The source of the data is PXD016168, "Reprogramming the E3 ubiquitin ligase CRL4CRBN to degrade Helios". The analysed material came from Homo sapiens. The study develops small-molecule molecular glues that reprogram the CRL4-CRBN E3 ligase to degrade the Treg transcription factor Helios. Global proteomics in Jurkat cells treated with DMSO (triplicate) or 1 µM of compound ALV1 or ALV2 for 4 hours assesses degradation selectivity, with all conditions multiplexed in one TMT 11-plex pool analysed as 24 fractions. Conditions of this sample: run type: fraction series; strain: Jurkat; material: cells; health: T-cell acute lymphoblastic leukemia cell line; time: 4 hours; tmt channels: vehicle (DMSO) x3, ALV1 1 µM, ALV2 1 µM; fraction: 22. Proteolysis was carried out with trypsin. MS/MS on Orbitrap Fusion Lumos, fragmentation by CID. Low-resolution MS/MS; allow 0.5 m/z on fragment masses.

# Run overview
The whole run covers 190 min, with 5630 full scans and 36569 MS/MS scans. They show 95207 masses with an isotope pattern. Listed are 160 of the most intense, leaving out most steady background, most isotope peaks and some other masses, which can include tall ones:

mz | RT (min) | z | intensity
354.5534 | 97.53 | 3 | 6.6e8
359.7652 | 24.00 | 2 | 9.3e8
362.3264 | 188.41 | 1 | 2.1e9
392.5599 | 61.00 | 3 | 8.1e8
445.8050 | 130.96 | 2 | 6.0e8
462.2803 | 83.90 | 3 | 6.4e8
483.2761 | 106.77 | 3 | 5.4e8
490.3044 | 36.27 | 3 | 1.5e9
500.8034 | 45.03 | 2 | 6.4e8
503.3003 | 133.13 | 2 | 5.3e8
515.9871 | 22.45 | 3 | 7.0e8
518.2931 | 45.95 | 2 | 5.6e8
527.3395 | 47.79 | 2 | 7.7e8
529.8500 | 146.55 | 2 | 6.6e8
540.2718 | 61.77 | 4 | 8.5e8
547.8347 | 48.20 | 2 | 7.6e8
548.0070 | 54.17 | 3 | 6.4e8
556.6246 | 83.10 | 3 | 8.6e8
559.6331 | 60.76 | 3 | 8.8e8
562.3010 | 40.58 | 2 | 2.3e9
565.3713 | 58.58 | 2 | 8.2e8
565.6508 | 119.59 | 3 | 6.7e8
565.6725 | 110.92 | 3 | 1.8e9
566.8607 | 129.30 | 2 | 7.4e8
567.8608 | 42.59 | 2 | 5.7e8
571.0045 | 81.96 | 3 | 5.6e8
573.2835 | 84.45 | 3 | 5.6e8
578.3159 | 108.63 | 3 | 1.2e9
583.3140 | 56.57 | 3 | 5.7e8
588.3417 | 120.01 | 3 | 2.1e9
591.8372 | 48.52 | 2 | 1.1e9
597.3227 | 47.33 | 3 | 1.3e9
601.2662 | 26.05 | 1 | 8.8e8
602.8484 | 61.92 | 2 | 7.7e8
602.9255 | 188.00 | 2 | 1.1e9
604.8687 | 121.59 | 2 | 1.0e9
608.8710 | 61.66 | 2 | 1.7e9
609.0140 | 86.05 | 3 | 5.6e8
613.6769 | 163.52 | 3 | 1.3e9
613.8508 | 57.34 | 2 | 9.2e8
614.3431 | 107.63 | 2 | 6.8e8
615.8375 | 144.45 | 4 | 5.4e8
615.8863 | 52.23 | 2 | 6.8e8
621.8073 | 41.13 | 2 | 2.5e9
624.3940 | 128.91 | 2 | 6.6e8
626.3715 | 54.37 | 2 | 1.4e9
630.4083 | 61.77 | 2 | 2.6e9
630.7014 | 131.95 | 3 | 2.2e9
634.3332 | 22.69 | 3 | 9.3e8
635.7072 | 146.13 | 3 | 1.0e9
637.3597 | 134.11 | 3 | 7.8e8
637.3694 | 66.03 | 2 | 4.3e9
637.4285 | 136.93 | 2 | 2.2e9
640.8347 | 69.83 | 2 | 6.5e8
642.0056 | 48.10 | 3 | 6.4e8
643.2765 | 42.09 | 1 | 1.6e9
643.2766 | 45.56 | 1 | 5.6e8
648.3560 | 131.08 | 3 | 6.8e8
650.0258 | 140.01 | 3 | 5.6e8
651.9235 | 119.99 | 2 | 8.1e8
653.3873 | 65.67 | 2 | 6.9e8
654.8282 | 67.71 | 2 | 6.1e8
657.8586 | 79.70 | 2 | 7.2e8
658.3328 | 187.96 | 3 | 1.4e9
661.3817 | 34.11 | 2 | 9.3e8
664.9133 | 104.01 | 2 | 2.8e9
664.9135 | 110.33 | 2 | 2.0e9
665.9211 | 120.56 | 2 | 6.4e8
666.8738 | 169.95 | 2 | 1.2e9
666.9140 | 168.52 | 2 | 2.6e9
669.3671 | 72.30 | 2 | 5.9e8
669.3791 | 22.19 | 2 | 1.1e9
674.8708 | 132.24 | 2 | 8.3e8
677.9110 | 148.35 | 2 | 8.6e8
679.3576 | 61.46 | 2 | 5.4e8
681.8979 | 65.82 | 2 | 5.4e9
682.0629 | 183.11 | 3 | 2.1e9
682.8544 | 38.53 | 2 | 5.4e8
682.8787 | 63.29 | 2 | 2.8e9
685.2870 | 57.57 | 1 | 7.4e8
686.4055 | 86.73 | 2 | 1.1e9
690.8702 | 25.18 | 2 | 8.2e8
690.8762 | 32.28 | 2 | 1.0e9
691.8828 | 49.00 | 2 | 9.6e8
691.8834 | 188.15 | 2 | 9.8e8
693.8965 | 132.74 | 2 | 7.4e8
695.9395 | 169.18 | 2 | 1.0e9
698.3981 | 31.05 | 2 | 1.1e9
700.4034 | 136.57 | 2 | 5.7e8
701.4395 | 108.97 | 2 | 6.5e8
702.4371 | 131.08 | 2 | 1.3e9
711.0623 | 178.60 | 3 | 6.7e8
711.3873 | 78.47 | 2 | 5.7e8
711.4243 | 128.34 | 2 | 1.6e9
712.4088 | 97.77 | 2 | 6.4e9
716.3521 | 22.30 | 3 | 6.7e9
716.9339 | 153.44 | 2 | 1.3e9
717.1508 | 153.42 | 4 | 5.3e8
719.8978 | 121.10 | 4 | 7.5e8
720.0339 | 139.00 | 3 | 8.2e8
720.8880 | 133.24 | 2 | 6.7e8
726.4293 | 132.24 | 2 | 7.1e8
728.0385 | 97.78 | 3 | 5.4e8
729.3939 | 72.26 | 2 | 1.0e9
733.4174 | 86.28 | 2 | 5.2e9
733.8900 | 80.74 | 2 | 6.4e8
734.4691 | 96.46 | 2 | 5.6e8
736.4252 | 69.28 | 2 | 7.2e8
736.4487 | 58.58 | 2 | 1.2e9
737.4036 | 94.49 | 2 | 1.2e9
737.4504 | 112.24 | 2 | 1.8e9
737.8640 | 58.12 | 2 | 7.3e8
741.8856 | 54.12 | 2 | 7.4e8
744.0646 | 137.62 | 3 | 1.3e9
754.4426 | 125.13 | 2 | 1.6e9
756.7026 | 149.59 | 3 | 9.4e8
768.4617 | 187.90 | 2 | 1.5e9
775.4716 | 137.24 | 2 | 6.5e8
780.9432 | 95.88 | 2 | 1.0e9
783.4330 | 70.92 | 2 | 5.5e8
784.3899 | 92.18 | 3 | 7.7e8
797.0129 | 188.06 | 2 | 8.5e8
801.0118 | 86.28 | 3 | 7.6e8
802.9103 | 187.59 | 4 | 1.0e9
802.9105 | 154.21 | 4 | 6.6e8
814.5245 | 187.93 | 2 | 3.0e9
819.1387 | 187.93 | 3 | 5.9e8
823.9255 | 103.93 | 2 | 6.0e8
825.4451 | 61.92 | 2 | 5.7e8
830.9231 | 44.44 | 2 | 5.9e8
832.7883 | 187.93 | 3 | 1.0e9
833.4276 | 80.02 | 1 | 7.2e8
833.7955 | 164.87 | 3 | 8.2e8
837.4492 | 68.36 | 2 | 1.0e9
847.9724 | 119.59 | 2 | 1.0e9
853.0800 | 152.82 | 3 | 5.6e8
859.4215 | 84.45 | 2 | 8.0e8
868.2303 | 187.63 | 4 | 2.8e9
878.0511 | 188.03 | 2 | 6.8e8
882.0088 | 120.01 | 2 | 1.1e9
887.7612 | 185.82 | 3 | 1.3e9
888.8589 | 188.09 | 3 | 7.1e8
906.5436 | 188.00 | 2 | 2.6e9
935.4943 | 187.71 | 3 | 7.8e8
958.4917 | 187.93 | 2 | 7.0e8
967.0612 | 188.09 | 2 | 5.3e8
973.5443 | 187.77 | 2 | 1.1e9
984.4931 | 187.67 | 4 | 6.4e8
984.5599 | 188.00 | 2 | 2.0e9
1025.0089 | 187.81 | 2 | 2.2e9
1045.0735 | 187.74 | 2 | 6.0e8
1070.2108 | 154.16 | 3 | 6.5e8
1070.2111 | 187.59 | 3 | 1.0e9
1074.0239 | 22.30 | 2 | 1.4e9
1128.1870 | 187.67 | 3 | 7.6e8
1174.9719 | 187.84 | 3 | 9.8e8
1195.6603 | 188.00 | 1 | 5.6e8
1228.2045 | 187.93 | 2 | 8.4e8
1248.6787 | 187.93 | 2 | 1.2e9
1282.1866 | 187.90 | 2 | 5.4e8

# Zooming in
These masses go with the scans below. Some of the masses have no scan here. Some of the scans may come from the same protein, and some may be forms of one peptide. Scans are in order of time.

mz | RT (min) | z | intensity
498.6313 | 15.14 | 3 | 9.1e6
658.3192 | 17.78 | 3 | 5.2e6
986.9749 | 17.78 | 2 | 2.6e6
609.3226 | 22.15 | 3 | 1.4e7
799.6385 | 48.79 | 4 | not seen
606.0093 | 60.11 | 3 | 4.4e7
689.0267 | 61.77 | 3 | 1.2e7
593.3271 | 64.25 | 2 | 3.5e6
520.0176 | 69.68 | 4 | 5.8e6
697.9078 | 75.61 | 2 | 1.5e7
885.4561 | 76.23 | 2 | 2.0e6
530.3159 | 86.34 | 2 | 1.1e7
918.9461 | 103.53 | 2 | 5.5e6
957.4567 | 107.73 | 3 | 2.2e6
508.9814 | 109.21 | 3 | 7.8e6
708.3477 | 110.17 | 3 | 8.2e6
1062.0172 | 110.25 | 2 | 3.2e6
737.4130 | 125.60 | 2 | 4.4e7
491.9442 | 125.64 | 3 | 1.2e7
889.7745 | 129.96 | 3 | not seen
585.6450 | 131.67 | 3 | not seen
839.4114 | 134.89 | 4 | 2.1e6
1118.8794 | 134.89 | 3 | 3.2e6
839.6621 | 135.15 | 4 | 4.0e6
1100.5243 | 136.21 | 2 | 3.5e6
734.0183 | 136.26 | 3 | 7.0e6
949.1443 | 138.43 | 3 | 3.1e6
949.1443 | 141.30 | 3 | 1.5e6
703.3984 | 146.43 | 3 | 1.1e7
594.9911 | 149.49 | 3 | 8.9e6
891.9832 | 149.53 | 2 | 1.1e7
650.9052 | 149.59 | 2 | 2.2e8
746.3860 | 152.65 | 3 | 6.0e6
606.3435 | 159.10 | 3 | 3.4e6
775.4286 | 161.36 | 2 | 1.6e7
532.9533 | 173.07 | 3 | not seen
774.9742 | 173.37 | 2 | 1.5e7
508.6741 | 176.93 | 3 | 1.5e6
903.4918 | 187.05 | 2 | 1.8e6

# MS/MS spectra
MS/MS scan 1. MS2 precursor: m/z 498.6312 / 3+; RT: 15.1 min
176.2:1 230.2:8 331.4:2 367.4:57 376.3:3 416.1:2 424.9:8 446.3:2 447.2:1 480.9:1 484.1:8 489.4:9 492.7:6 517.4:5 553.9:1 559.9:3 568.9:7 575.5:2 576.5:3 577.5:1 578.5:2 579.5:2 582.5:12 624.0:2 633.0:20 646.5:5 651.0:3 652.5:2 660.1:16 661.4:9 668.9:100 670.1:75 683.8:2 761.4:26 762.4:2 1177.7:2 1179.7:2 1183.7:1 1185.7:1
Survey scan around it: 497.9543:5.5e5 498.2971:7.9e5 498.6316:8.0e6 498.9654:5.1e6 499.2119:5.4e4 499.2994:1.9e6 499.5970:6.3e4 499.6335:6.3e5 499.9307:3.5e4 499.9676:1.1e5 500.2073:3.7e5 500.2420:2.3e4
Peaks accounted for:
376.3 → y1
367.4 → y2(2+)
424.9 → y3(2+)
582.5 → y6(2+)
331.4 → b1
517.4 → b3
646.5 → b4
761.4 → b5
559.9 → b6(2+)
489.4 → y4(2+) or a3
492.7 → precursor-18(3+)
762.4 → b5 isotope
Candidate peptides:
  [+229.1629]-TGEEDK[+229.1629]K[+229.1629]: confident, 99%
Source protein: Small acidic protein (SMAP, O00193)

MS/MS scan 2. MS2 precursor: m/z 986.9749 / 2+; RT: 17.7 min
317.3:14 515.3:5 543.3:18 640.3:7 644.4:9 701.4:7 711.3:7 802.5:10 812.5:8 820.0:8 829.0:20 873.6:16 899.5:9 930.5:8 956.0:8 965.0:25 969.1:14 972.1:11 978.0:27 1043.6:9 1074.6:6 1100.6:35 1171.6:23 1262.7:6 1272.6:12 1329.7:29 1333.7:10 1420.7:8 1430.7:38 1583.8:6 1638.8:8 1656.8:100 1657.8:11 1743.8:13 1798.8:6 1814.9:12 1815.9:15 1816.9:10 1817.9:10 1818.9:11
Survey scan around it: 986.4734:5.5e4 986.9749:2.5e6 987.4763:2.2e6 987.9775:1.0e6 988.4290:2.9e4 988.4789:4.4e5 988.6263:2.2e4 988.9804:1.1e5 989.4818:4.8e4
Peaks accounted for:
640.3 → y6
711.3 → y7
812.5 → y8
899.5 → y9
1043.6 → y11
1100.6 → y12
1171.6 → y13
1272.6 → y14
1329.7 → y15
1430.7 → y16
1656.8 → y18
829.0 → y18(2+)
317.3 → b1
543.3 → b3
644.4 → b4
701.4 → b5
802.5 → b6
873.6 → b7
930.5 → b8
1074.6 → b10
1262.7 → b12
1333.7 → b13
1420.7 → b14
1583.8 → b15
1798.8 → b18
1638.8 → y18-18
820.0 → y18-18(2+)
515.3 → a3
978.0 → precursor-18(2+)
1657.8 → y18 isotope
Candidate peptides:
  [+229.1629]-SPETGTAGGSSTASYSAGR: confident, 99%
Source protein: Biorientation of chromosomes in cell division protein 1-like 1 (BOD1L1, Q8NFC6)

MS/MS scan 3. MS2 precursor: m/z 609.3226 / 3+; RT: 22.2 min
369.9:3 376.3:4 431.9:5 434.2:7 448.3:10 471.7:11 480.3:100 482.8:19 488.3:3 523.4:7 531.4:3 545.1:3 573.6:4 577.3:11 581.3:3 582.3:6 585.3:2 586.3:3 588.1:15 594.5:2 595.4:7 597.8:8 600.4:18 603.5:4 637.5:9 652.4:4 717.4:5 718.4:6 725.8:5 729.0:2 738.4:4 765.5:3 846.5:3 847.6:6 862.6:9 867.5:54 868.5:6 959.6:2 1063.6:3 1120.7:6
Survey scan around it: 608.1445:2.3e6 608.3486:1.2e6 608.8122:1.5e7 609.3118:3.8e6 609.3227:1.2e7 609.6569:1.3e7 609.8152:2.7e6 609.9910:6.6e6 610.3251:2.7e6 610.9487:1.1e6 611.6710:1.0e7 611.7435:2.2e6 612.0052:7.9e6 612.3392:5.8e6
Peaks accounted for:
376.3 → y1
523.4 → y2
637.5 → y3
765.5 → y4
862.6 → y5
431.9 → y5(2+)
959.6 → y6
545.1 → y7(2+)
738.4 → b4
369.9 → b4(2+)
867.5 → b5
434.2 → b5(2+)
482.8 → b6(2+)
531.4 → b7(2+)
595.4 → b8(2+)
652.4 → b9(2+)
725.8 → b10(2+)
600.4 → y8-18(2+)
471.7 → y6-17(2+) or y6-18(2+)
480.3 → y6(2+) or b2
868.5 → b5 isotope
Candidate peptides:
  [+229.1629]-LHEEEPPQNM[+15.9949]K[+229.1629]: confident, 99%
Source protein: Eukaryotic translation initiation factor 2A (EIF2A, Q9BY44)

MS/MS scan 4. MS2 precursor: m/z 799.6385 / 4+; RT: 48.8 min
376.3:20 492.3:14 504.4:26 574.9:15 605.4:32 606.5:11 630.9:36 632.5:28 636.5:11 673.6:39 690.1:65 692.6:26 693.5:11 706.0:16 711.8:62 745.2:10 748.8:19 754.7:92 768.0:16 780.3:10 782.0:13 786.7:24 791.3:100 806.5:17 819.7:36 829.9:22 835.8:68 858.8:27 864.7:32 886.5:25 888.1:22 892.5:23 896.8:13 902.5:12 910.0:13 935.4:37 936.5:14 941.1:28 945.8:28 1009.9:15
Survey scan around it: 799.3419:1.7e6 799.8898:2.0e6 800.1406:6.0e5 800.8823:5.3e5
Peaks accounted for:
376.3 → y1
504.4 → y2
605.4 → y3
692.6 → y4
806.5 → y5
902.5 → y20(3+)
492.3 → b2
574.9 → b6(2+)
632.5 → b7(2+)
690.1 → b8(2+)
819.7 → b11(2+)
888.1 → b12(2+)
945.8 → b13(2+)
630.9 → b13(3+)
673.6 → b14(3+)
754.7 → b16(3+)
835.8 → b18(3+)
864.7 → b19(3+)
711.8 → b15(3+) or y10(2+)
606.5 → y3 isotope
693.5 → y4 isotope
Candidate peptides:
  [+229.1629]-FDALK[+229.1629]DDDSGDHDQNEENSTQK[+229.1629]: confident, 99%
Source protein: Eukaryotic translation initiation factor 4E type 2 (EIF4E2, O60573)

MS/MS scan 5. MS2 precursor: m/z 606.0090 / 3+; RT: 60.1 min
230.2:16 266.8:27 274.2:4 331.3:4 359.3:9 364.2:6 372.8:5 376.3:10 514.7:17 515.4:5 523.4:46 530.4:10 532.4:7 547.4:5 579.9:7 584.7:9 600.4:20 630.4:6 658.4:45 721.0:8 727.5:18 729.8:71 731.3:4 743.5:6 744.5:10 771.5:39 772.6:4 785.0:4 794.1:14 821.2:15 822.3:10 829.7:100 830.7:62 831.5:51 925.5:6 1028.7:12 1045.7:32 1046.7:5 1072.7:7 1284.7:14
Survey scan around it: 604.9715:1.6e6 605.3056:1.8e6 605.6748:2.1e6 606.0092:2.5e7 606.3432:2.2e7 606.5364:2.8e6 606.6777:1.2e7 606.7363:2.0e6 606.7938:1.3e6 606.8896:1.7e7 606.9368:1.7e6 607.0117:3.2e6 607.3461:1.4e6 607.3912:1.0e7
Peaks accounted for:
376.3 → y1
532.4 → y2
266.8 → y2(2+)
744.5 → y4
372.8 → y4(2+)
1045.7 → y7
523.4 → y7(2+)
579.9 → y8(2+)
729.8 → y11(2+)
359.3 → b1
530.4 → b3
658.4 → b4
771.5 → b5
925.5 → b7
1072.7 → b8
1284.7 → b10
721.0 → b11(2+)
515.4 → y2-17
727.5 → y4-17
1028.7 → y7-17
331.3 → a1
743.5 → a5
600.4 → precursor-18(3+)
772.6 → b5 isotope
1046.7 → y7 isotope
Candidate peptides:
  [+229.1629]-EGNQIPGFPDRK[+229.1629]: confident, 99%
Source protein: Rab-like protein 3 (RABL3, Q5HYI8)

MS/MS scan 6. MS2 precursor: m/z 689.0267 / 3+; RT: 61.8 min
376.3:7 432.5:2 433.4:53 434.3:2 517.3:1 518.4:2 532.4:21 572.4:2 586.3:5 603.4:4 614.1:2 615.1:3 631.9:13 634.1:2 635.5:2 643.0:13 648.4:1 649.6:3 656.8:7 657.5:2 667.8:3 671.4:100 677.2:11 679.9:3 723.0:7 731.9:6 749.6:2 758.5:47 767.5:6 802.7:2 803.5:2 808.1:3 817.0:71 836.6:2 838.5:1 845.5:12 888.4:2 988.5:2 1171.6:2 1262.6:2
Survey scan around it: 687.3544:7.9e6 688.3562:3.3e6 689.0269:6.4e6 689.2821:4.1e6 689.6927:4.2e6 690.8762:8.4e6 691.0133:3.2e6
Peaks accounted for:
376.3 → y1
433.4 → y2
532.4 → y3
603.4 → y4
572.4 → b3
758.5 → b5
988.5 → b7
1262.6 → b9
631.9 → b9(2+)
731.9 → b11(2+)
767.5 → b12(2+)
817.0 → b13(2+)
845.5 → b14(2+)
586.3 → y4-17
723.0 → b11-18(2+)
808.1 → b13-18(2+)
434.3 → y2 isotope
Candidate peptides:
  [+229.1629]-ENVN[+0.9840]ATENC[+57.0215]ISAVGK[+229.1629]: leaning, 80%
  [+229.1629]-EN[+0.9840]VNATENC[+57.0215]ISAVGK[+229.1629]: doubtful, 15%
Source protein: Importin-5 (IPO5, O00410)

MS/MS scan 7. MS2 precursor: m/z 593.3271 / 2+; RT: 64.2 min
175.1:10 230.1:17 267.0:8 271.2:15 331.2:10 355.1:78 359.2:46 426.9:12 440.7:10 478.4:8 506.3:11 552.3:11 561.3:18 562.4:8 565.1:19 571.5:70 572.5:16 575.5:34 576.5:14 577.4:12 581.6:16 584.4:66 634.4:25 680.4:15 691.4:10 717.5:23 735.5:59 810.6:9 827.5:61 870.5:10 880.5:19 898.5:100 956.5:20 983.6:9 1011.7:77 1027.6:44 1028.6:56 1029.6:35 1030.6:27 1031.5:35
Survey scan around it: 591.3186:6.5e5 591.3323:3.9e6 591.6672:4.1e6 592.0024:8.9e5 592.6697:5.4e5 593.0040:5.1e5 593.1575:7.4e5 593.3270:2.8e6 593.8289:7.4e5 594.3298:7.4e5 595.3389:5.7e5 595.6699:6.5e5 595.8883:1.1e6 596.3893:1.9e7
Peaks accounted for:
175.1 → y1
552.3 → y4
680.4 → y5
827.5 → y6
359.2 → b1
506.3 → b2
634.4 → b3
735.5 → b4
898.5 → b5
1011.7 → b6
271.2 → y2-17
717.5 → b4-18
880.5 → b5-18
331.2 → a1
478.4 → a2
870.5 → a5
983.6 → a6
584.4 → precursor-18(2+)
Candidate peptides:
  [+229.1629]-EFQTYIR: confident, 99%
Source protein: AP-3 complex subunit beta-2 (AP3B2, Q13367)

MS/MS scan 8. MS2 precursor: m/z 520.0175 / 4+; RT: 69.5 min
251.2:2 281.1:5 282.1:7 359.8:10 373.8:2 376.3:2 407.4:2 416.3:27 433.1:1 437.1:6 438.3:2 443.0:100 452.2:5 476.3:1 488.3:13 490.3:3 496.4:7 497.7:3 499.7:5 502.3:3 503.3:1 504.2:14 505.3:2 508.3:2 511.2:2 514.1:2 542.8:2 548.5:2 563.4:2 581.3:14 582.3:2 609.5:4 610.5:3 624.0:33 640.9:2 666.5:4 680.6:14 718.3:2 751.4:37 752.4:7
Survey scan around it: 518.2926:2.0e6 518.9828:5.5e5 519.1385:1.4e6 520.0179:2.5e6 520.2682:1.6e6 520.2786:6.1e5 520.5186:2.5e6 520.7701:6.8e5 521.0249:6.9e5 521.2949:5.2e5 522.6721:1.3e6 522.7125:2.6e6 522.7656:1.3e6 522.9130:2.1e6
Peaks accounted for:
452.2 → y3
581.3 → y4
359.8 → y5(2+)
416.3 → y6(2+)
443.0 → y10(3+)
751.4 → b4
624.0 → b8(2+)
680.6 → b9(2+)
582.3 → y4 isotope
752.4 → b4 isotope
Candidate peptides:
  [+229.1629]-FVC[+57.0215]DIRPEIHENYR: confident, 99%
Source protein: V-type proton ATPase subunit G 1 (ATP6V1G1, O75348)

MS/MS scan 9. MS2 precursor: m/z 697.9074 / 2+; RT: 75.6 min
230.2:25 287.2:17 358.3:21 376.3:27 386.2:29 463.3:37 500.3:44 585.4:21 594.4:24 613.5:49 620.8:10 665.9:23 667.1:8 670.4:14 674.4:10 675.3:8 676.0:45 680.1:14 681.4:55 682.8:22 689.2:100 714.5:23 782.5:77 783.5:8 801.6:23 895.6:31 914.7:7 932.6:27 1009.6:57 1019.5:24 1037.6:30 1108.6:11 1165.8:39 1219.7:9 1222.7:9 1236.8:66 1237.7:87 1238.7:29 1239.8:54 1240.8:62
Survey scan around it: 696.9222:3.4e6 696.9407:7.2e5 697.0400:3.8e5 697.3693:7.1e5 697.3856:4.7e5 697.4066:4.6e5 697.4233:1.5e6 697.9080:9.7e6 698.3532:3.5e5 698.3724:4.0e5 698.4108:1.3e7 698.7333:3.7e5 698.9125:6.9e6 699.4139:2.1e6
Peaks accounted for:
376.3 → y1
463.3 → y2
594.4 → y3
681.4 → y4
782.5 → y5
895.6 → y6
1009.6 → y7
1108.6 → y8
287.2 → b1
386.2 → b2
500.3 → b3
613.5 → b4
714.5 → b5
801.6 → b6
932.6 → b7
1019.5 → b8
914.7 → b7-18
585.4 → a4
358.3 → a2 or y1-18
689.2 → precursor-18(2+)
Candidate peptides:
  [+229.1629]-GVNLTSMSK[+229.1629]: confident, 99%
Source protein: Proliferating cell nuclear antigen (PCNA, P12004)

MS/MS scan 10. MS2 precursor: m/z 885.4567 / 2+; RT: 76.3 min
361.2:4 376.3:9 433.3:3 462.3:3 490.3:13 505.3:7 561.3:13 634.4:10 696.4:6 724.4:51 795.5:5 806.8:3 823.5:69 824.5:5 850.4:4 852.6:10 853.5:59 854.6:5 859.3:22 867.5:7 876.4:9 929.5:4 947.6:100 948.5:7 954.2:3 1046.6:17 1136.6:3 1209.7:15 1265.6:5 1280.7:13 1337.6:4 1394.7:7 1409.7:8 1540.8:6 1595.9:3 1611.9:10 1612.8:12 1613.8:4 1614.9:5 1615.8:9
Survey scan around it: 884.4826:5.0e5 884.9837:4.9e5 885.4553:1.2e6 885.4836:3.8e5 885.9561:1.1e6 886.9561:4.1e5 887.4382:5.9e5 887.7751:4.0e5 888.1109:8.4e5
Peaks accounted for:
376.3 → y1
505.3 → y2
634.4 → y3
850.4 → y5
947.6 → y6
1046.6 → y7
1209.7 → y8
1280.7 → y9
1409.7 → y10
361.2 → b1
490.3 → b2
561.3 → b3
724.4 → b4
823.5 → b5
1136.6 → b8
1265.6 → b9
1394.7 → b10
929.5 → y6-18
462.3 → a2
696.4 → a4
795.5 → a5
876.4 → precursor-18(2+)
824.5 → b5 isotope
948.5 → y6 isotope
Candidate peptides:
  [+229.1629]-MEAYVPSEEEK[+229.1629]: confident, 99%
Source protein: Biorientation of chromosomes in cell division protein 1-like 1 (BOD1L1, Q8NFC6)

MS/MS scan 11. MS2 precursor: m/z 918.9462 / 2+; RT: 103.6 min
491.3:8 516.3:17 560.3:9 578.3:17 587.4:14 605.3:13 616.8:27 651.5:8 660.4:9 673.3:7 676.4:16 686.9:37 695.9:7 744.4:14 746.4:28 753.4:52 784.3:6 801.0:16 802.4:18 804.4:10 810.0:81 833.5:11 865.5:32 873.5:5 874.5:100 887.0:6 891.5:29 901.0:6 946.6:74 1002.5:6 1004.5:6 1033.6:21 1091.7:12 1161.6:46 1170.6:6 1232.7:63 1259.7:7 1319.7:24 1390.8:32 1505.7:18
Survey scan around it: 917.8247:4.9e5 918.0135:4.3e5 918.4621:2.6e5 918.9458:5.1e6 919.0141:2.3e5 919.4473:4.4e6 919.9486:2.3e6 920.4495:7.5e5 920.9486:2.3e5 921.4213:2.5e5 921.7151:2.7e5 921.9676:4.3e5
Peaks accounted for:
605.3 → y6
676.4 → y7
804.4 → y8
891.5 → y9
1004.5 → y10
1091.7 → y11
1259.7 → y13
491.3 → b2
578.3 → b3
746.4 → b5
833.5 → b6
946.6 → b7
1033.6 → b8
1161.6 → b9
1232.7 → b10
1319.7 → b11
1390.8 → b12
1505.7 → b13
587.4 → y6-18
873.5 → y9-18
560.3 → b3-18
Candidate peptides:
  [+229.1629]-TC[+57.0215]SPASLSQASADLEA: confident, 99%
Source protein: E3 ubiquitin/ISG15 ligase TRIM25 (TRIM25, Q14258)

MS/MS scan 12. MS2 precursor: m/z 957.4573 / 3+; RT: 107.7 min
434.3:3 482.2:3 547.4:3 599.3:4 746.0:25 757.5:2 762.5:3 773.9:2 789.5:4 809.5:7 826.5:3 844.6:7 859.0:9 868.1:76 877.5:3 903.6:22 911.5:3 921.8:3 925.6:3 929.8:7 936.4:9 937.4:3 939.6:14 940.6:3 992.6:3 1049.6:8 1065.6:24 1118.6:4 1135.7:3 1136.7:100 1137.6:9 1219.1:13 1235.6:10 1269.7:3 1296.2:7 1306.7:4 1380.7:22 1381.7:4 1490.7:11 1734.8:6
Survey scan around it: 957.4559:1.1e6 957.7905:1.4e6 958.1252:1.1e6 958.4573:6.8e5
Peaks accounted for:
434.3 → y4
547.4 → y5
762.5 → y7
877.5 → y8
992.6 → y9
1049.6 → y10
1235.6 → y12
1306.7 → y13
1490.7 → y15
746.0 → y15(2+)
903.6 → y18(2+)
789.5 → b5
936.4 → b6
1065.6 → b7
1380.7 → b10
911.5 → b15(2+)
1219.1 → b21(2+)
1269.7 → b22(2+)
773.9 → b12-18(2+)
809.5 → b13-18(2+)
1296.2 → b23-18(2+)
859.0 → b14-18(2+) or y17-18(2+)
868.1 → y17(2+) or b14(2+)
1136.7 → b8 or y11
937.4 → b6 isotope
1381.7 → b10 isotope
Candidate peptides:
  [+229.1629]-VTTEEFEAPM[+15.9949]PSAVSGDDSQLTASR: confident, 99%
Source protein: Biorientation of chromosomes in cell division protein 1-like 1 (BOD1L1, Q8NFC6)

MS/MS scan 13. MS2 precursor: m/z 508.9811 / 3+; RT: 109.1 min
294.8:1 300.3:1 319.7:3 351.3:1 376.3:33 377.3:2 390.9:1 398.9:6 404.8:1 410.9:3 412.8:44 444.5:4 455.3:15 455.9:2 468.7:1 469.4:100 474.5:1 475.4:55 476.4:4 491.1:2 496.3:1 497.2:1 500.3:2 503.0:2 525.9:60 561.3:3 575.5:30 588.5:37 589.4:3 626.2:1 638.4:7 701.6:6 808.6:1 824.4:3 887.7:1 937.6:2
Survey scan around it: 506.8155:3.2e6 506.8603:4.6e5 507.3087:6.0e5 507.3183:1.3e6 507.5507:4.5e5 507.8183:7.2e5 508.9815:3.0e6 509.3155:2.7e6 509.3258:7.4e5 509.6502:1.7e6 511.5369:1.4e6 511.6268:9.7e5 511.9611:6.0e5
Peaks accounted for:
376.3 → y1
475.4 → y2
588.5 → y3
701.6 → y4
887.7 → y5
444.5 → y5(2+)
638.4 → b4
319.7 → b4(2+)
824.4 → b5
412.8 → b5(2+)
937.6 → b6
469.4 → b6(2+)
525.9 → b7(2+)
575.5 → b8(2+)
377.3 → y1 isotope
476.4 → y2 isotope
589.4 → y3 isotope
Candidate peptides:
  [+229.1629]-EHAAWLLVK[+229.1629]: confident, 99%
Source protein: tRNA pseudouridine synthase Pus10 (PUS10, Q3MIT2)

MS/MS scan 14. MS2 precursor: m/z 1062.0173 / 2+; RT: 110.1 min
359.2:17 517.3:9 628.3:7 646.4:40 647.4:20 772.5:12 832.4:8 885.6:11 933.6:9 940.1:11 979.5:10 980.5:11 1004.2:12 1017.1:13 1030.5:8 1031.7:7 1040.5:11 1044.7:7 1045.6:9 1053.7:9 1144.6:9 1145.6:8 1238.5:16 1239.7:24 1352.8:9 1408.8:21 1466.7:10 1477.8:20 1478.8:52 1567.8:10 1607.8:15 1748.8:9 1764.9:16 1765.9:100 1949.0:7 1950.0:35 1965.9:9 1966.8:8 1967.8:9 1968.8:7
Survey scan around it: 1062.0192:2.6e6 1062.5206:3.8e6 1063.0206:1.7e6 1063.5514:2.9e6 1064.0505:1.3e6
Peaks accounted for:
517.3 → y4
646.4 → y5
832.4 → y7
979.5 → y8
1238.5 → y10
1764.9 → y15
359.2 → b1
772.5 → b5
885.6 → b6
1045.6 → b7
1144.6 → b8
1477.8 → b11
1949.0 → b15
628.3 → y5-18
647.4 → y5 isotope
1145.6 → b8 isotope
Candidate peptides:
  [+229.1629]-EPTTNIC[+57.0215]VFADEQVDR: confident, 99%
Source protein: Trans-3-hydroxy-L-proline dehydratase (L3HYPDH, Q96EM0)

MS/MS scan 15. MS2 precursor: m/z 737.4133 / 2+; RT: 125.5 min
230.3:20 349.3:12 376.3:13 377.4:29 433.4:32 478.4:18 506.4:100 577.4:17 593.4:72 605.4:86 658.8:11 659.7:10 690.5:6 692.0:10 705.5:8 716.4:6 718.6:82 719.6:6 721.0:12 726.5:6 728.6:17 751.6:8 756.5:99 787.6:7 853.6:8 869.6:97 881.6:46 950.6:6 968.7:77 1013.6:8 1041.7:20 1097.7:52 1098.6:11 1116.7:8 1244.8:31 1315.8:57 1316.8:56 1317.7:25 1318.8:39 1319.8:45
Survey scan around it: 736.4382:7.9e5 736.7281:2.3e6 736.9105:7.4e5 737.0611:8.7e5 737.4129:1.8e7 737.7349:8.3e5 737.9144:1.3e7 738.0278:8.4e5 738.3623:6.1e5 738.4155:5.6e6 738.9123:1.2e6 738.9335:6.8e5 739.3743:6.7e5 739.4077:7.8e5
Peaks accounted for:
376.3 → y1
433.4 → y2
593.4 → y3
756.5 → y4
869.6 → y5
968.7 → y6
1097.7 → y7
377.4 → b1
506.4 → b2
605.4 → b3
718.6 → b4
881.6 → b5
1041.7 → b6
950.6 → y6-18
349.3 → a1
478.4 → a2
577.4 → a3
690.5 → a4
853.6 → a5
1013.6 → a6
728.6 → precursor-18(2+)
719.6 → b4 isotope
Candidate peptides:
  [+229.1629]-FEVLYC[+57.0215]GK[+229.1629]: confident, 99%
Source protein: TBC1 domain family member 4 (TBC1D4, O60343)

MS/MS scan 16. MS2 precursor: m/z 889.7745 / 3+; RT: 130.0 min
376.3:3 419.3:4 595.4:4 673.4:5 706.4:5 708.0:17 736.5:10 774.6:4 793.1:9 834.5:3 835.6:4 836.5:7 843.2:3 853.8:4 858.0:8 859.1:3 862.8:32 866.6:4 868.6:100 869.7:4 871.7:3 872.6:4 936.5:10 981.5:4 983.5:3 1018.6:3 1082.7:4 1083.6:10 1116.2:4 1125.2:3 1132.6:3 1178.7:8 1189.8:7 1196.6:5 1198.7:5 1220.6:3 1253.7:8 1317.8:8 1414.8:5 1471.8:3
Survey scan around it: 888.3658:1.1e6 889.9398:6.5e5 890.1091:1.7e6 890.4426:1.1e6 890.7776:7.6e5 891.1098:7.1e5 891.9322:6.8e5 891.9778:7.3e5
Peaks accounted for:
419.3 → y3
706.4 → y6
835.6 → y7
936.5 → y8
1083.6 → y9
1220.6 → y10
1317.8 → y11
1414.8 → y12
708.0 → y12(2+)
1471.8 → y13
736.5 → y13(2+)
843.2 → y15(2+)
673.4 → b5
836.5 → b6
983.5 → b7
1082.7 → b8
1196.6 → b9
1253.7 → b10
793.1 → b13(2+)
866.6 → b14(2+)
981.5 → b16(2+)
1125.2 → b19(2+)
1198.7 → b20(2+)
1178.7 → b9-18
1116.2 → b19-18(2+)
1189.8 → b20-18(2+)
Candidate peptides:
  [+229.1629]-GSEGLYM[+15.9949]VNGPPHFTESTVFPR: confident, 99%
Source protein: Eukaryotic translation initiation factor 2A (EIF2A, Q9BY44)

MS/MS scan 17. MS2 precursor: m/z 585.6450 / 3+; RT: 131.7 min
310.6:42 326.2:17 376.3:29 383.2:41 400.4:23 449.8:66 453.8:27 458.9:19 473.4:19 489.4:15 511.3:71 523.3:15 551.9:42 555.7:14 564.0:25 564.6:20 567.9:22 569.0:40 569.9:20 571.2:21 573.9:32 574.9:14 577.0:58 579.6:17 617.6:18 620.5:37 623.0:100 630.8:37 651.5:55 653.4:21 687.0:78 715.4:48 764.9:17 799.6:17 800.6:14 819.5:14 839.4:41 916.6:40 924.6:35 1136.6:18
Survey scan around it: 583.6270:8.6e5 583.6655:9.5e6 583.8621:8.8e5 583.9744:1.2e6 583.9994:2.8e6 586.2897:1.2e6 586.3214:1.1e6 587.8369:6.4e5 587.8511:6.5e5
Peaks accounted for:
326.2 → y3
383.2 → y4
511.3 → y6
653.4 → y8
839.4 → y9
916.6 → b7
458.9 → b7(2+)
551.9 → b8(2+)
623.0 → b10(2+)
651.5 → b11(2+)
687.0 → b12(2+)
715.4 → b13(2+)
764.9 → b14(2+)
Candidate peptides:
  [+229.1629]-AGQMVTVWAAGAGVAH: fairly confident, 90%
Source protein: Lamin-B2 (LMNB2, Q03252)

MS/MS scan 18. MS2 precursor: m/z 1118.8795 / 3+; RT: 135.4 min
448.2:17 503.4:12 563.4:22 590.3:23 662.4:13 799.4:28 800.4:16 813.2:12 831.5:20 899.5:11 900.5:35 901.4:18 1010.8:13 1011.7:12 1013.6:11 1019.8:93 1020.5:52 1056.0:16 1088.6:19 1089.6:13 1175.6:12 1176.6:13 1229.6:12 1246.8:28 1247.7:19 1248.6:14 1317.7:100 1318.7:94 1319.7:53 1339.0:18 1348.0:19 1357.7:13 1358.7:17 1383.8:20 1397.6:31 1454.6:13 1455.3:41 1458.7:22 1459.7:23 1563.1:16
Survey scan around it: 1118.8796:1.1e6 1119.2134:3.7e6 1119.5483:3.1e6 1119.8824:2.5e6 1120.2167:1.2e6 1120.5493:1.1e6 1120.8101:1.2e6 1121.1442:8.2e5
Peaks accounted for:
448.2 → y4
563.4 → y5
662.4 → y6
799.4 → y7
900.5 → y8
1013.6 → y9
1357.7 → y12
1458.7 → y13
1019.8 → y19(2+)
503.4 → b2
590.3 → b3
831.5 → b6
1088.6 → b8
1175.6 → b9
1246.8 → b10
1317.7 → b11
1454.6 → b26(2+)
1010.8 → y19-18(2+)
800.4 → y7 isotope
901.4 → y8 isotope
1089.6 → b8 isotope
1247.7 → b10 isotope
1318.7 → b11 isotope
1459.7 → y13 isotope
Candidate peptides:
  [+229.1629]-C[+57.0215]LSPGSWASAAPSGPQLTSEQLTHVDSEGR: confident, 99%
Source protein: Molybdenum cofactor biosynthesis protein 1 (MOCS1, Q9NZB8)

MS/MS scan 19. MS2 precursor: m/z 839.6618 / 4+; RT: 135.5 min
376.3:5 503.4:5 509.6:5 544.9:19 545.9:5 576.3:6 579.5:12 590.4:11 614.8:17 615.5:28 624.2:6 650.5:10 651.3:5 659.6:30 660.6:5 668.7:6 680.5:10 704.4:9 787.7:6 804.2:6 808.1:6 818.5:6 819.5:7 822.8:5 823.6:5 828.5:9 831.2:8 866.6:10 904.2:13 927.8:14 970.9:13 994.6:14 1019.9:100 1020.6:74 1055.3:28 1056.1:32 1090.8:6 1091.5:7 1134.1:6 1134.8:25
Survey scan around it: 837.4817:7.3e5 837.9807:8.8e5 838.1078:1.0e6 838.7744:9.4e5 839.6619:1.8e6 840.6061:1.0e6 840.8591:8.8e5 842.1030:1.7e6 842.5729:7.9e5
Peaks accounted for:
927.8 → y17(2+)
970.9 → y18(2+)
1019.9 → y19(2+)
1055.3 → y20(2+)
1090.8 → y21(2+)
1134.1 → y22(2+)
503.4 → b2
590.4 → b3
544.9 → b8(2+)
659.6 → b11(2+)
828.5 → b15(2+)
819.5 → b15-18(2+)
Candidate peptides:
  [+229.1629]-C[+57.0215]LSPGSWASAAPSGPQLTSEQLTHVDSEGR picked at isotope +1: fairly confident, 90%
Source protein: Molybdenum cofactor biosynthesis protein 1 (MOCS1, Q9NZB8)

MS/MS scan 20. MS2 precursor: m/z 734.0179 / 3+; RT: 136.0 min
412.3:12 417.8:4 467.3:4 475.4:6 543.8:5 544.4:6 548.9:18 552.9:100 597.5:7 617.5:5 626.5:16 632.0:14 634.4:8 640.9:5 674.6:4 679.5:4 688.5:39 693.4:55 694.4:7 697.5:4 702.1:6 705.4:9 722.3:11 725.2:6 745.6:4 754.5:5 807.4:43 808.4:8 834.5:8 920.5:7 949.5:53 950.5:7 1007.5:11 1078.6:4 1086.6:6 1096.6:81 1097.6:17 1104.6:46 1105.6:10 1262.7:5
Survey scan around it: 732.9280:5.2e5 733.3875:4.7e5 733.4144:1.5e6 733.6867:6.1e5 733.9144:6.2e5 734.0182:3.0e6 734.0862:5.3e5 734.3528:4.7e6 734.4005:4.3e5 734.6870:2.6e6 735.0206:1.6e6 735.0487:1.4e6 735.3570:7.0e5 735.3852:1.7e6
Peaks accounted for:
467.3 → y3
693.4 → y5
807.4 → y6
920.5 → y7
1007.5 → y8
1104.6 → y9
552.9 → y9(2+)
626.5 → y10(2+)
634.4 → b3
705.4 → b4
834.5 → b5
949.5 → b6
1096.6 → b7
548.9 → b7(2+)
597.5 → b8(2+)
640.9 → b9(2+)
697.5 → b10(2+)
754.5 → b11(2+)
1086.6 → y9-18
543.8 → y9-18(2+)
1078.6 → b7-18
1262.7 → b9-18
632.0 → b9-18(2+)
745.6 → b11-18(2+)
688.5 → b10-18(2+) or b4-17
694.4 → y5 isotope
808.4 → y6 isotope
950.5 → b6 isotope
1097.6 → b7 isotope
1105.6 → y9 isotope
Candidate peptides:
  [+229.1629]-QFEAEDFPSLNPEYER: confident, 99%
Source protein: Vasculin (GPBP1, Q86WP2)

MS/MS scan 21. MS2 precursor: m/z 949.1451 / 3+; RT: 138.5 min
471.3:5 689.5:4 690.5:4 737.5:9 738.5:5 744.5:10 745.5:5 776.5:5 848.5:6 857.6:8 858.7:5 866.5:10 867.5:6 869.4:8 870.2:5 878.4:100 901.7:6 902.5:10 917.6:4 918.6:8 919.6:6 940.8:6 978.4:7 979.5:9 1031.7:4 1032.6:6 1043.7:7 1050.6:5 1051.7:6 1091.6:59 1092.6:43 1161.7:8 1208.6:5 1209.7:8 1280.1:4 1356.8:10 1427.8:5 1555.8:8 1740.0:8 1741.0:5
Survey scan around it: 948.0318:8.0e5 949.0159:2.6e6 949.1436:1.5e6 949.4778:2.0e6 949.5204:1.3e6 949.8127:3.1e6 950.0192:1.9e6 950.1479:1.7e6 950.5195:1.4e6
Peaks accounted for:
744.5 → y6
857.6 → y7
1043.7 → y9
878.4 → y16(2+)
978.4 → b6
1091.6 → b7
866.5 → b13(2+)
1051.7 → b17(2+)
1427.8 → b10-18
745.5 → y6 isotope
858.7 → y7 isotope
1092.6 → b7 isotope
Candidate peptides:
  [+229.1629]-NFDENEIPQEN[+0.9840]GNASVISQQIIR: tentative, 40%
  [+229.1629]-NFDENEIPQENGN[+0.9840]ASVISQQIIR: doubtful, 5%
  none of these: tentative, 55%
Source protein: Vasculin (GPBP1, Q86WP2), if the peptide is right

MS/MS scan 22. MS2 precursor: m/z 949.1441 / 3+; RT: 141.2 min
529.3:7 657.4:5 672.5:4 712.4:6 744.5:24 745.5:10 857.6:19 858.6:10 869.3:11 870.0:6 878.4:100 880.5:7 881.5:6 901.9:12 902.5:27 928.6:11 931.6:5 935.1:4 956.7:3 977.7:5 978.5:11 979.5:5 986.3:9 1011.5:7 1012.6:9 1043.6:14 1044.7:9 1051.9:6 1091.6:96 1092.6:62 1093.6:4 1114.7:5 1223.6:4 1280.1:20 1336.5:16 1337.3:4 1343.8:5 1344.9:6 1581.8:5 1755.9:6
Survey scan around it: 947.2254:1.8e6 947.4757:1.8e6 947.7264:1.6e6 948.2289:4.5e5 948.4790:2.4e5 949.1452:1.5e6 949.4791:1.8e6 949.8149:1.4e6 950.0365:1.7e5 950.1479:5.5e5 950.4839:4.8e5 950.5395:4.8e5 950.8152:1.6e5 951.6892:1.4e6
Peaks accounted for:
529.3 → y4
657.4 → y5
744.5 → y6
857.6 → y7
956.7 → y8
1043.6 → y9
1114.7 → y10
878.4 → y16(2+)
978.5 → b6
1091.6 → b7
901.9 → b14(2+)
1051.9 → b17(2+)
1280.1 → b21(2+)
1336.5 → b22(2+)
986.3 → b16-18(2+)
869.3 → y16-18(2+) or y16-17(2+)
745.5 → y6 isotope
858.6 → y7 isotope
979.5 → b6 isotope
1044.7 → y9 isotope
1092.6 → b7 isotope
Candidate peptides:
  [+229.1629]-NFDENEIPQEN[+0.9840]GNASVISQQIIR: leaning, 65%
  [+229.1629]-NFDENEIPQENGN[+0.9840]ASVISQQIIR: doubtful, 10%
  [+229.1629]-NFDENEIPQ[+0.9840]ENGNASVISQQIIR: doubtful, 5%
  none of these: doubtful, 20%
Source protein: Vasculin (GPBP1, Q86WP2), if the peptide is right

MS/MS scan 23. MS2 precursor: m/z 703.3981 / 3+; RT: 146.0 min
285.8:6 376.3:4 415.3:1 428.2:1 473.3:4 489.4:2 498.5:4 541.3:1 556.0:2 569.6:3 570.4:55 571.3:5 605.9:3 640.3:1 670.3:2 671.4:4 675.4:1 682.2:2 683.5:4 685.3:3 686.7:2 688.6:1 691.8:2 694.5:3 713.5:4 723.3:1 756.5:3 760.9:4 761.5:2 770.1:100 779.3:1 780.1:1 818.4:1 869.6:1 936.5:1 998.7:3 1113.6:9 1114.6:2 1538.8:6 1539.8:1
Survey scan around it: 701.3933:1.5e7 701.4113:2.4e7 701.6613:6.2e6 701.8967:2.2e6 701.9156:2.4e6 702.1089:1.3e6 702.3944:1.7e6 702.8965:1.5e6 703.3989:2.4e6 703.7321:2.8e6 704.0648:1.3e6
Peaks accounted for:
376.3 → y1
473.3 → y2
570.4 → y3
285.8 → y3(2+)
683.5 → y4
498.5 → y7(2+)
415.3 → b2
756.5 → b5
869.6 → b6
998.7 → b7
1113.6 → b8
605.9 → b9(2+)
713.5 → b11(2+)
1538.8 → b12
770.1 → b12(2+)
760.9 → b12-18(2+)
571.3 → y3 isotope
1114.6 → b8 isotope
1539.8 → b12 isotope
Candidate peptides:
  [+229.1629]-NAPPFLEDPSQLPPK[+229.1629]: confident, 99%
Source protein: Mitochondrial import inner membrane translocase subunit Tim17-B (TIMM17B, O60830)

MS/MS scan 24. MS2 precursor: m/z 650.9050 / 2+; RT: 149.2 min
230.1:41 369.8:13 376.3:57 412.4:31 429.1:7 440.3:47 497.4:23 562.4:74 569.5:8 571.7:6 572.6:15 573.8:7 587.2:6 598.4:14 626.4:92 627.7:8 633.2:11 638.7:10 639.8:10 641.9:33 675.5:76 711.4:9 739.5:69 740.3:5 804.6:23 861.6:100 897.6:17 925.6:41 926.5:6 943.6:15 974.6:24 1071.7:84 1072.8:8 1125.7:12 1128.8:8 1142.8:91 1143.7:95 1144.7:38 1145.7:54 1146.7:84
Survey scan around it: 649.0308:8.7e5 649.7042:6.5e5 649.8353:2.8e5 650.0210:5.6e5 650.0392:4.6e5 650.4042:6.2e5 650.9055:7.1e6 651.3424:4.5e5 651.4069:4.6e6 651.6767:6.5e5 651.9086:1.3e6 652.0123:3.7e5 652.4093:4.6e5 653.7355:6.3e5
Peaks accounted for:
376.3 → y1
562.4 → y2
675.5 → y3
804.6 → y4
861.6 → y5
974.6 → y6
440.3 → b2
497.4 → b3
626.4 → b4
739.5 → b5
925.6 → b6
412.4 → a2
598.4 → a4
711.4 → a5
897.6 → a6
641.9 → precursor-18(2+)
926.5 → b6 isotope
Candidate peptides:
  [+229.1629]-PLGELWK[+229.1629]: confident, 99%
Source protein: Thymidylate kinase (DTYMK, P23919)

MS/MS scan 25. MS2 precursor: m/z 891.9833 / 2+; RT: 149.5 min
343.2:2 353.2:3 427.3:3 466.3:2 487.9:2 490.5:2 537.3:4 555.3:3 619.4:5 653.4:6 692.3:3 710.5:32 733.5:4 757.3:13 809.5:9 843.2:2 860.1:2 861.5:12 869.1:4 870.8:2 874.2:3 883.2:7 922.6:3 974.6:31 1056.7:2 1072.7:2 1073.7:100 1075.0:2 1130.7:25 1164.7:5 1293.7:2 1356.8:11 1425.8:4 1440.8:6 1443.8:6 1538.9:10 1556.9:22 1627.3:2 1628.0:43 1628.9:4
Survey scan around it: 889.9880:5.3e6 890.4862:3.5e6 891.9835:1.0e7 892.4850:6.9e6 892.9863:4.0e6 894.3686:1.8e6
Peaks accounted for:
427.3 → y4
653.4 → y6
710.5 → y7
809.5 → y8
922.6 → y9
1164.7 → y11
1293.7 → y12
1440.8 → y13
343.2 → b1
490.5 → b2
619.4 → b3
733.5 → b4
861.5 → b5
974.6 → b6
1073.7 → b7
1130.7 → b8
1356.8 → b10
1443.8 → b11
1556.9 → b12
1628.0 → b13
692.3 → y7-18
1056.7 → b7-17
1425.8 → b11-18
1538.9 → b12-18
883.2 → precursor-18(2+)
1628.9 → b13 isotope
Candidate peptides:
  [+229.1629]-LFENQLVGPESIAH: confident, 99%
Source protein: Adipocyte plasma membrane-associated protein (APMAP, Q9HDC9)

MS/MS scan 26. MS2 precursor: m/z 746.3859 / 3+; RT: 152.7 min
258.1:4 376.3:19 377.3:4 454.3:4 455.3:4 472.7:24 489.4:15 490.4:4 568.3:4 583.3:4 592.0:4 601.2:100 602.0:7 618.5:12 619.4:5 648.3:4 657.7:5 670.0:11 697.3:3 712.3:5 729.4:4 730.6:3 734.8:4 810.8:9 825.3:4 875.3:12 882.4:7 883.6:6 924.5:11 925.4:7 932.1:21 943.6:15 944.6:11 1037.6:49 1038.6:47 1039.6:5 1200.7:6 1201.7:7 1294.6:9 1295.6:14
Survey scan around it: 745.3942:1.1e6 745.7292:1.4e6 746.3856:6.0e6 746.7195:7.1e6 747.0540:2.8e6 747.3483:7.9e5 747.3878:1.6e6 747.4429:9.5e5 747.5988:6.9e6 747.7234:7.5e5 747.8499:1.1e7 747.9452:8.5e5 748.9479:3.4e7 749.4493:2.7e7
Peaks accounted for:
376.3 → y1
489.4 → y2
618.5 → y3
943.6 → y6
472.7 → y6(2+)
1200.7 → y8
601.2 → y8(2+)
657.7 → y9(2+)
924.5 → b6
1037.6 → b7
1294.6 → b9
810.8 → b12(2+)
875.3 → b13(2+)
729.4 → y4-18
592.0 → y8-18(2+)
377.3 → y1 isotope
490.4 → y2 isotope
619.4 → y3 isotope
925.4 → b6 isotope
944.6 → y6 isotope
Candidate peptides:
  [+229.1629]-SEEFSDLPC[+57.0215]PVEEIK[+229.1629]: fairly confident, 90%
Source protein: Biorientation of chromosomes in cell division protein 1-like 1 (BOD1L1, Q8NFC6)

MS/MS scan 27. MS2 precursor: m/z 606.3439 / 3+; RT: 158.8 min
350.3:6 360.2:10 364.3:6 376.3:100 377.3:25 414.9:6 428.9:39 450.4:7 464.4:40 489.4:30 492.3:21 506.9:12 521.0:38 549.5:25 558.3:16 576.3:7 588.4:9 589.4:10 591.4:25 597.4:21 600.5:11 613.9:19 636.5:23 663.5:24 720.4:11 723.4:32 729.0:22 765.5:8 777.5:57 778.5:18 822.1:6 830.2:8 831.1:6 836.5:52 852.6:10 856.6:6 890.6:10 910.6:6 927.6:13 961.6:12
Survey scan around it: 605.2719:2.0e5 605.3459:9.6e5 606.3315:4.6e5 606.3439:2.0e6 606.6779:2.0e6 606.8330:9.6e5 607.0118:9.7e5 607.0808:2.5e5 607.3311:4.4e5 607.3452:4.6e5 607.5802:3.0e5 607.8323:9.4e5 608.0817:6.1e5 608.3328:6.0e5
Peaks accounted for:
492.3 → y4
591.4 → y5
720.4 → y6
777.5 → y7
890.6 → y8
961.6 → y9
364.3 → b4(2+)
856.6 → b5
428.9 → b5(2+)
927.6 → b6
464.4 → b6(2+)
521.0 → b7(2+)
549.5 → b8(2+)
613.9 → b9(2+)
663.5 → b10(2+)
729.0 → b11(2+)
822.1 → b13(2+)
597.4 → b3-17
910.6 → b6-17
600.5 → precursor-18(3+)
Candidate peptides:
  [+229.1629]-REVLEALGEVMVSR: confident, 99%
Source protein: ATP-binding cassette sub-family F member 1 (ABCF1, Q8NE71)

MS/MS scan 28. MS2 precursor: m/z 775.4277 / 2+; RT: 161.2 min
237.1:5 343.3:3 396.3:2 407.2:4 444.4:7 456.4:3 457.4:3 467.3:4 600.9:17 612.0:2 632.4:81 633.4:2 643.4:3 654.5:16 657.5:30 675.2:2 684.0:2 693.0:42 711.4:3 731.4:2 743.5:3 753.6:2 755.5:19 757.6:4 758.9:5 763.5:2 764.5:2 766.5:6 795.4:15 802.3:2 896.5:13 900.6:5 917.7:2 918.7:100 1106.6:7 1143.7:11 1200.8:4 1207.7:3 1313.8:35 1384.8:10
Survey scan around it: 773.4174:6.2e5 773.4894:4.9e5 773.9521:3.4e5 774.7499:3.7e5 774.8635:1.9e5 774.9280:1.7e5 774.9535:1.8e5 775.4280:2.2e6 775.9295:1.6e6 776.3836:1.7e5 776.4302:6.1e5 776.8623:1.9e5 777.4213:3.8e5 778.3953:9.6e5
Peaks accounted for:
237.1 → y2
407.2 → y4
632.4 → y6
795.4 → y7
896.5 → y8
1106.6 → y10
1207.7 → y11
343.3 → b1
444.4 → b2
654.5 → b4
755.5 → b5
918.7 → b6
1143.7 → b8
1200.8 → b9
1313.8 → b10
1384.8 → b11
900.6 → b6-18
766.5 → precursor-18(2+)
633.4 → y6 isotope
Candidate peptides:
  [+229.1629]-LTPITYPQGLAM[+15.9949]: confident, 99%
Source protein: Ras-related C3 botulinum toxin substrate 1 (RAC1, P63000)

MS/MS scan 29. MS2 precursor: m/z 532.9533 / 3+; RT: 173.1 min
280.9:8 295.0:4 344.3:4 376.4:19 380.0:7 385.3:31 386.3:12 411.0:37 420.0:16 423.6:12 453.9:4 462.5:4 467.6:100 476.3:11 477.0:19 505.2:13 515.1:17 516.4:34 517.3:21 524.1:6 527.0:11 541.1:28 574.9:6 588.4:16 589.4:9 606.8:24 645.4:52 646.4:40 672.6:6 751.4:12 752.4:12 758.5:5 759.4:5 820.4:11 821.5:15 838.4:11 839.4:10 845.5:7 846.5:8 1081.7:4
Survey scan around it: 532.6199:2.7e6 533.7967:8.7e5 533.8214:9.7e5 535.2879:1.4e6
Peaks accounted for:
385.3 → y3
516.4 → y4
645.4 → y5
758.5 → y6
380.0 → y6(2+)
845.5 → y7
423.6 → y7(2+)
505.2 → y8(2+)
344.3 → b1
588.4 → b3
751.4 → b4
376.4 → b4(2+)
838.4 → b5
420.0 → b5(2+)
476.3 → b6(2+)
541.1 → b7(2+)
606.8 → b8(2+)
820.4 → b5-18
821.5 → b5-17
411.0 → b5-18(2+)
467.6 → b6-18(2+)
527.0 → precursor-18(3+)
Candidate peptides:
  [+229.1629]-NPFYSLEMPIR picked at isotope +1: confident, 98%
Source protein: Trafficking protein particle complex subunit 4 (TRAPPC4, Q9Y296)

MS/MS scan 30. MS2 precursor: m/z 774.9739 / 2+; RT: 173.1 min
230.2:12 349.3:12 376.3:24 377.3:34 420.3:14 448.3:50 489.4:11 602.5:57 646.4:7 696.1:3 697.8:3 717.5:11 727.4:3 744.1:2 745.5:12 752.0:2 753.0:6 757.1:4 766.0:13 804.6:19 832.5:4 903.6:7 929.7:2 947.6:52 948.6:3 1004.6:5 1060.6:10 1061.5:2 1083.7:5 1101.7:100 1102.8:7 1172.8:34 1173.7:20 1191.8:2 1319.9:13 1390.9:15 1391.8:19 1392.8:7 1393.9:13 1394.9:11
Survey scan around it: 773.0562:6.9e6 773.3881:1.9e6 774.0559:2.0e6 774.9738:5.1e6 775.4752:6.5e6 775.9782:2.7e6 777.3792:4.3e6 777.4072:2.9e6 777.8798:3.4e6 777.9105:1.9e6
Peaks accounted for:
376.3 → y1
489.4 → y2
602.5 → y3
717.5 → y4
804.6 → y5
903.6 → y6
1004.6 → y7
1101.7 → y8
1172.8 → y9
377.3 → b1
448.3 → b2
646.4 → b4
745.5 → b5
832.5 → b6
947.6 → b7
1060.6 → b8
1173.7 → b9
1083.7 → y8-18
727.4 → b5-18
929.7 → b7-18
349.3 → a1
420.3 → a2
766.0 → precursor-18(2+)
948.6 → b7 isotope
1061.5 → b8 isotope
1102.8 → y8 isotope
Candidate peptides:
  [+229.1629]-FAPTVSDLLK[+229.1629]: confident, 99%
Source protein: Sorting nexin-29 (SNX29, Q8TEQ0) (or a close relative)

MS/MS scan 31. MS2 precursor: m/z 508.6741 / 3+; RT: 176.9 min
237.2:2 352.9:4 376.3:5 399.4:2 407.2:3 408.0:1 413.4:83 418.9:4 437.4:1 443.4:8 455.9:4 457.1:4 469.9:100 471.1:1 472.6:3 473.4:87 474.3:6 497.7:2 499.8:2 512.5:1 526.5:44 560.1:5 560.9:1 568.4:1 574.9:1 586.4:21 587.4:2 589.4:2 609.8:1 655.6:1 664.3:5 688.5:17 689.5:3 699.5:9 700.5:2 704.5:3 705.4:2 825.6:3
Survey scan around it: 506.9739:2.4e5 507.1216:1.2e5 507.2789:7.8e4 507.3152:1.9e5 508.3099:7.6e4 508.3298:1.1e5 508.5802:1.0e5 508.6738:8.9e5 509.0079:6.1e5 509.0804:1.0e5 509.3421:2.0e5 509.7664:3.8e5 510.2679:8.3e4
Peaks accounted for:
376.3 → y1
473.4 → y2
586.4 → y3
699.5 → y4
418.9 → y5(2+)
589.4 → b3
688.5 → b4
825.6 → b5
413.4 → b5(2+)
469.9 → b6(2+)
526.5 → b7(2+)
474.3 → y2 isotope
587.4 → y3 isotope
689.5 → b4 isotope
700.5 → y4 isotope
Candidate peptides:
  [+229.1629]-LFVVHLLPK[+229.1629]: confident, 99%
Source protein: Centrosomal protein of 72 kDa (CEP72, Q9P209)

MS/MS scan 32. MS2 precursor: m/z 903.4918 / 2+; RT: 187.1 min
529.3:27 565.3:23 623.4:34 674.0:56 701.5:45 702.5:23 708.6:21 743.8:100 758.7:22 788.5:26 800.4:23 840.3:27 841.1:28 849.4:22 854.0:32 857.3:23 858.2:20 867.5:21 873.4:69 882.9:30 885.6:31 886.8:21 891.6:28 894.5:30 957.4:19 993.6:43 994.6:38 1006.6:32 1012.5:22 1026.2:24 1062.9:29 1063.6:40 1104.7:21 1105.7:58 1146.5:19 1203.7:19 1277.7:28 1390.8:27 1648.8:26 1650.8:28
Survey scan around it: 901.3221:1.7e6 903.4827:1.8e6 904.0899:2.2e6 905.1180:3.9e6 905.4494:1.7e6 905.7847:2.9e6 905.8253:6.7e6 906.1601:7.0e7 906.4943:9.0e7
Peaks accounted for: -
Candidate peptides: unidentified

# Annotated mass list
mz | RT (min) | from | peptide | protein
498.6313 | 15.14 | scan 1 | [+229.1629]-TGEEDK[+229.1629]K[+229.1629] | SMAP
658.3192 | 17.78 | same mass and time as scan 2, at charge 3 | [+229.1629]-SPETGTAGGSSTASYSAGR | BOD1L1
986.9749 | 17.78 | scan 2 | [+229.1629]-SPETGTAGGSSTASYSAGR | BOD1L1
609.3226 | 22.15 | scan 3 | [+229.1629]-LHEEEPPQNM[+15.9949]K[+229.1629] | EIF2A
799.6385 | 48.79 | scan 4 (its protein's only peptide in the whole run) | [+229.1629]-FDALK[+229.1629]DDDSGDHDQNEENSTQK[+229.1629] | EIF4E2 (rests on one peptide)
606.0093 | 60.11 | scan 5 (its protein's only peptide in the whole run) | [+229.1629]-EGNQIPGFPDRK[+229.1629] | RABL3 (rests on one peptide)
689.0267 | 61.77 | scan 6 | [+229.1629]-ENVN[+0.9840]ATENC[+57.0215]ISAVGK[+229.1629] (site uncertain) | IPO5
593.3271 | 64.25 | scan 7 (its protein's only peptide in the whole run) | [+229.1629]-EFQTYIR | AP3B2 (rests on one peptide)
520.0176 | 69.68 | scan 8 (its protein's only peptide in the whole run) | [+229.1629]-FVC[+57.0215]DIRPEIHENYR | ATP6V1G1 (rests on one peptide)
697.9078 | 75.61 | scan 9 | [+229.1629]-GVNLTSMSK[+229.1629] | PCNA
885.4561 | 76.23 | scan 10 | [+229.1629]-MEAYVPSEEEK[+229.1629] | BOD1L1
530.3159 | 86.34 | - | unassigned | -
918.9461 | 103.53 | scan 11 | [+229.1629]-TC[+57.0215]SPASLSQASADLEA | TRIM25
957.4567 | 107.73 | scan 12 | [+229.1629]-VTTEEFEAPM[+15.9949]PSAVSGDDSQLTASR | BOD1L1
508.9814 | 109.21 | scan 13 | [+229.1629]-EHAAWLLVK[+229.1629] | PUS10
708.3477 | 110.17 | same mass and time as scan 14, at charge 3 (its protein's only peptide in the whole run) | [+229.1629]-EPTTNIC[+57.0215]VFADEQVDR | L3HYPDH (rests on one peptide)
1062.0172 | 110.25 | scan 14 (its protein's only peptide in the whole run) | [+229.1629]-EPTTNIC[+57.0215]VFADEQVDR | L3HYPDH (rests on one peptide)
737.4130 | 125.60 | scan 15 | [+229.1629]-FEVLYC[+57.0215]GK[+229.1629] | TBC1D4
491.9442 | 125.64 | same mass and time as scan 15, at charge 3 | [+229.1629]-FEVLYC[+57.0215]GK[+229.1629] | TBC1D4
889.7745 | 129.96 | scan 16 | [+229.1629]-GSEGLYM[+15.9949]VNGPPHFTESTVFPR | EIF2A
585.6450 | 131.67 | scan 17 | [+229.1629]-AGQMVTVWAAGAGVAH | LMNB2
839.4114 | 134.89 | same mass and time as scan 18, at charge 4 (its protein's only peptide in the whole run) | [+229.1629]-C[+57.0215]LSPGSWASAAPSGPQLTSEQLTHVDSEGR | MOCS1 (rests on one peptide)
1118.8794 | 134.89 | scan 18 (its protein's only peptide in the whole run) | [+229.1629]-C[+57.0215]LSPGSWASAAPSGPQLTSEQLTHVDSEGR | MOCS1 (rests on one peptide)
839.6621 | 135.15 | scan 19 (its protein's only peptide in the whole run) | [+229.1629]-C[+57.0215]LSPGSWASAAPSGPQLTSEQLTHVDSEGR picked at isotope +1 | MOCS1 (rests on one peptide)
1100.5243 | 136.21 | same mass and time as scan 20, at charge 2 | [+229.1629]-QFEAEDFPSLNPEYER | GPBP1
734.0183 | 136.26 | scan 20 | [+229.1629]-QFEAEDFPSLNPEYER | GPBP1
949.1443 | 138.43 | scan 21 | [+229.1629]-NFDENEIPQEN[+0.9840]GNASVISQQIIR (only a guess) | GPBP1, if the peptide is right
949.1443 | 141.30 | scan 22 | [+229.1629]-NFDENEIPQEN[+0.9840]GNASVISQQIIR (uncertain) | GPBP1, if the peptide is right
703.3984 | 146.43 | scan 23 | [+229.1629]-NAPPFLEDPSQLPPK[+229.1629] | TIMM17B
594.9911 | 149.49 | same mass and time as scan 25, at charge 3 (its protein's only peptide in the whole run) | [+229.1629]-LFENQLVGPESIAH | APMAP (rests on one peptide)
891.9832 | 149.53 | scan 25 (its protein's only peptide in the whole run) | [+229.1629]-LFENQLVGPESIAH | APMAP (rests on one peptide)
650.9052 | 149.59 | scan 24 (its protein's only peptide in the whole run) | [+229.1629]-PLGELWK[+229.1629] | DTYMK (rests on one peptide)
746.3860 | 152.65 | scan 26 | [+229.1629]-SEEFSDLPC[+57.0215]PVEEIK[+229.1629] | BOD1L1
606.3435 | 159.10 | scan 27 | [+229.1629]-REVLEALGEVMVSR | ABCF1
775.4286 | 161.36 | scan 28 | [+229.1629]-LTPITYPQGLAM[+15.9949] | RAC1
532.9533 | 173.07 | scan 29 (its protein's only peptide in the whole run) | [+229.1629]-NPFYSLEMPIR picked at isotope +1 | TRAPPC4 (rests on one peptide)
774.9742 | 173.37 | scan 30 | [+229.1629]-FAPTVSDLLK[+229.1629] | SNX29 (or a close relative)
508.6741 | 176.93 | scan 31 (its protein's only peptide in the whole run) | [+229.1629]-LFVVHLLPK[+229.1629] | CEP72 (rests on one peptide)
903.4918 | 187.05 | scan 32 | unassigned | -

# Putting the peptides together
- Scans 2, 10, 12 and 26: 4 peptides of Biorientation of chromosomes in cell division protein 1-like 1 (BOD1L1, Q8NFC6). These scans cover residues 277-291, 2110-2134, 2475-2493 and 2672-2682 of its 3051 residues.
- Scans 3 and 16: 2 peptides of Eukaryotic translation initiation factor 2A (EIF2A, Q9BY44). These scans cover residues 12-33 and 461-471 of its 585 residues.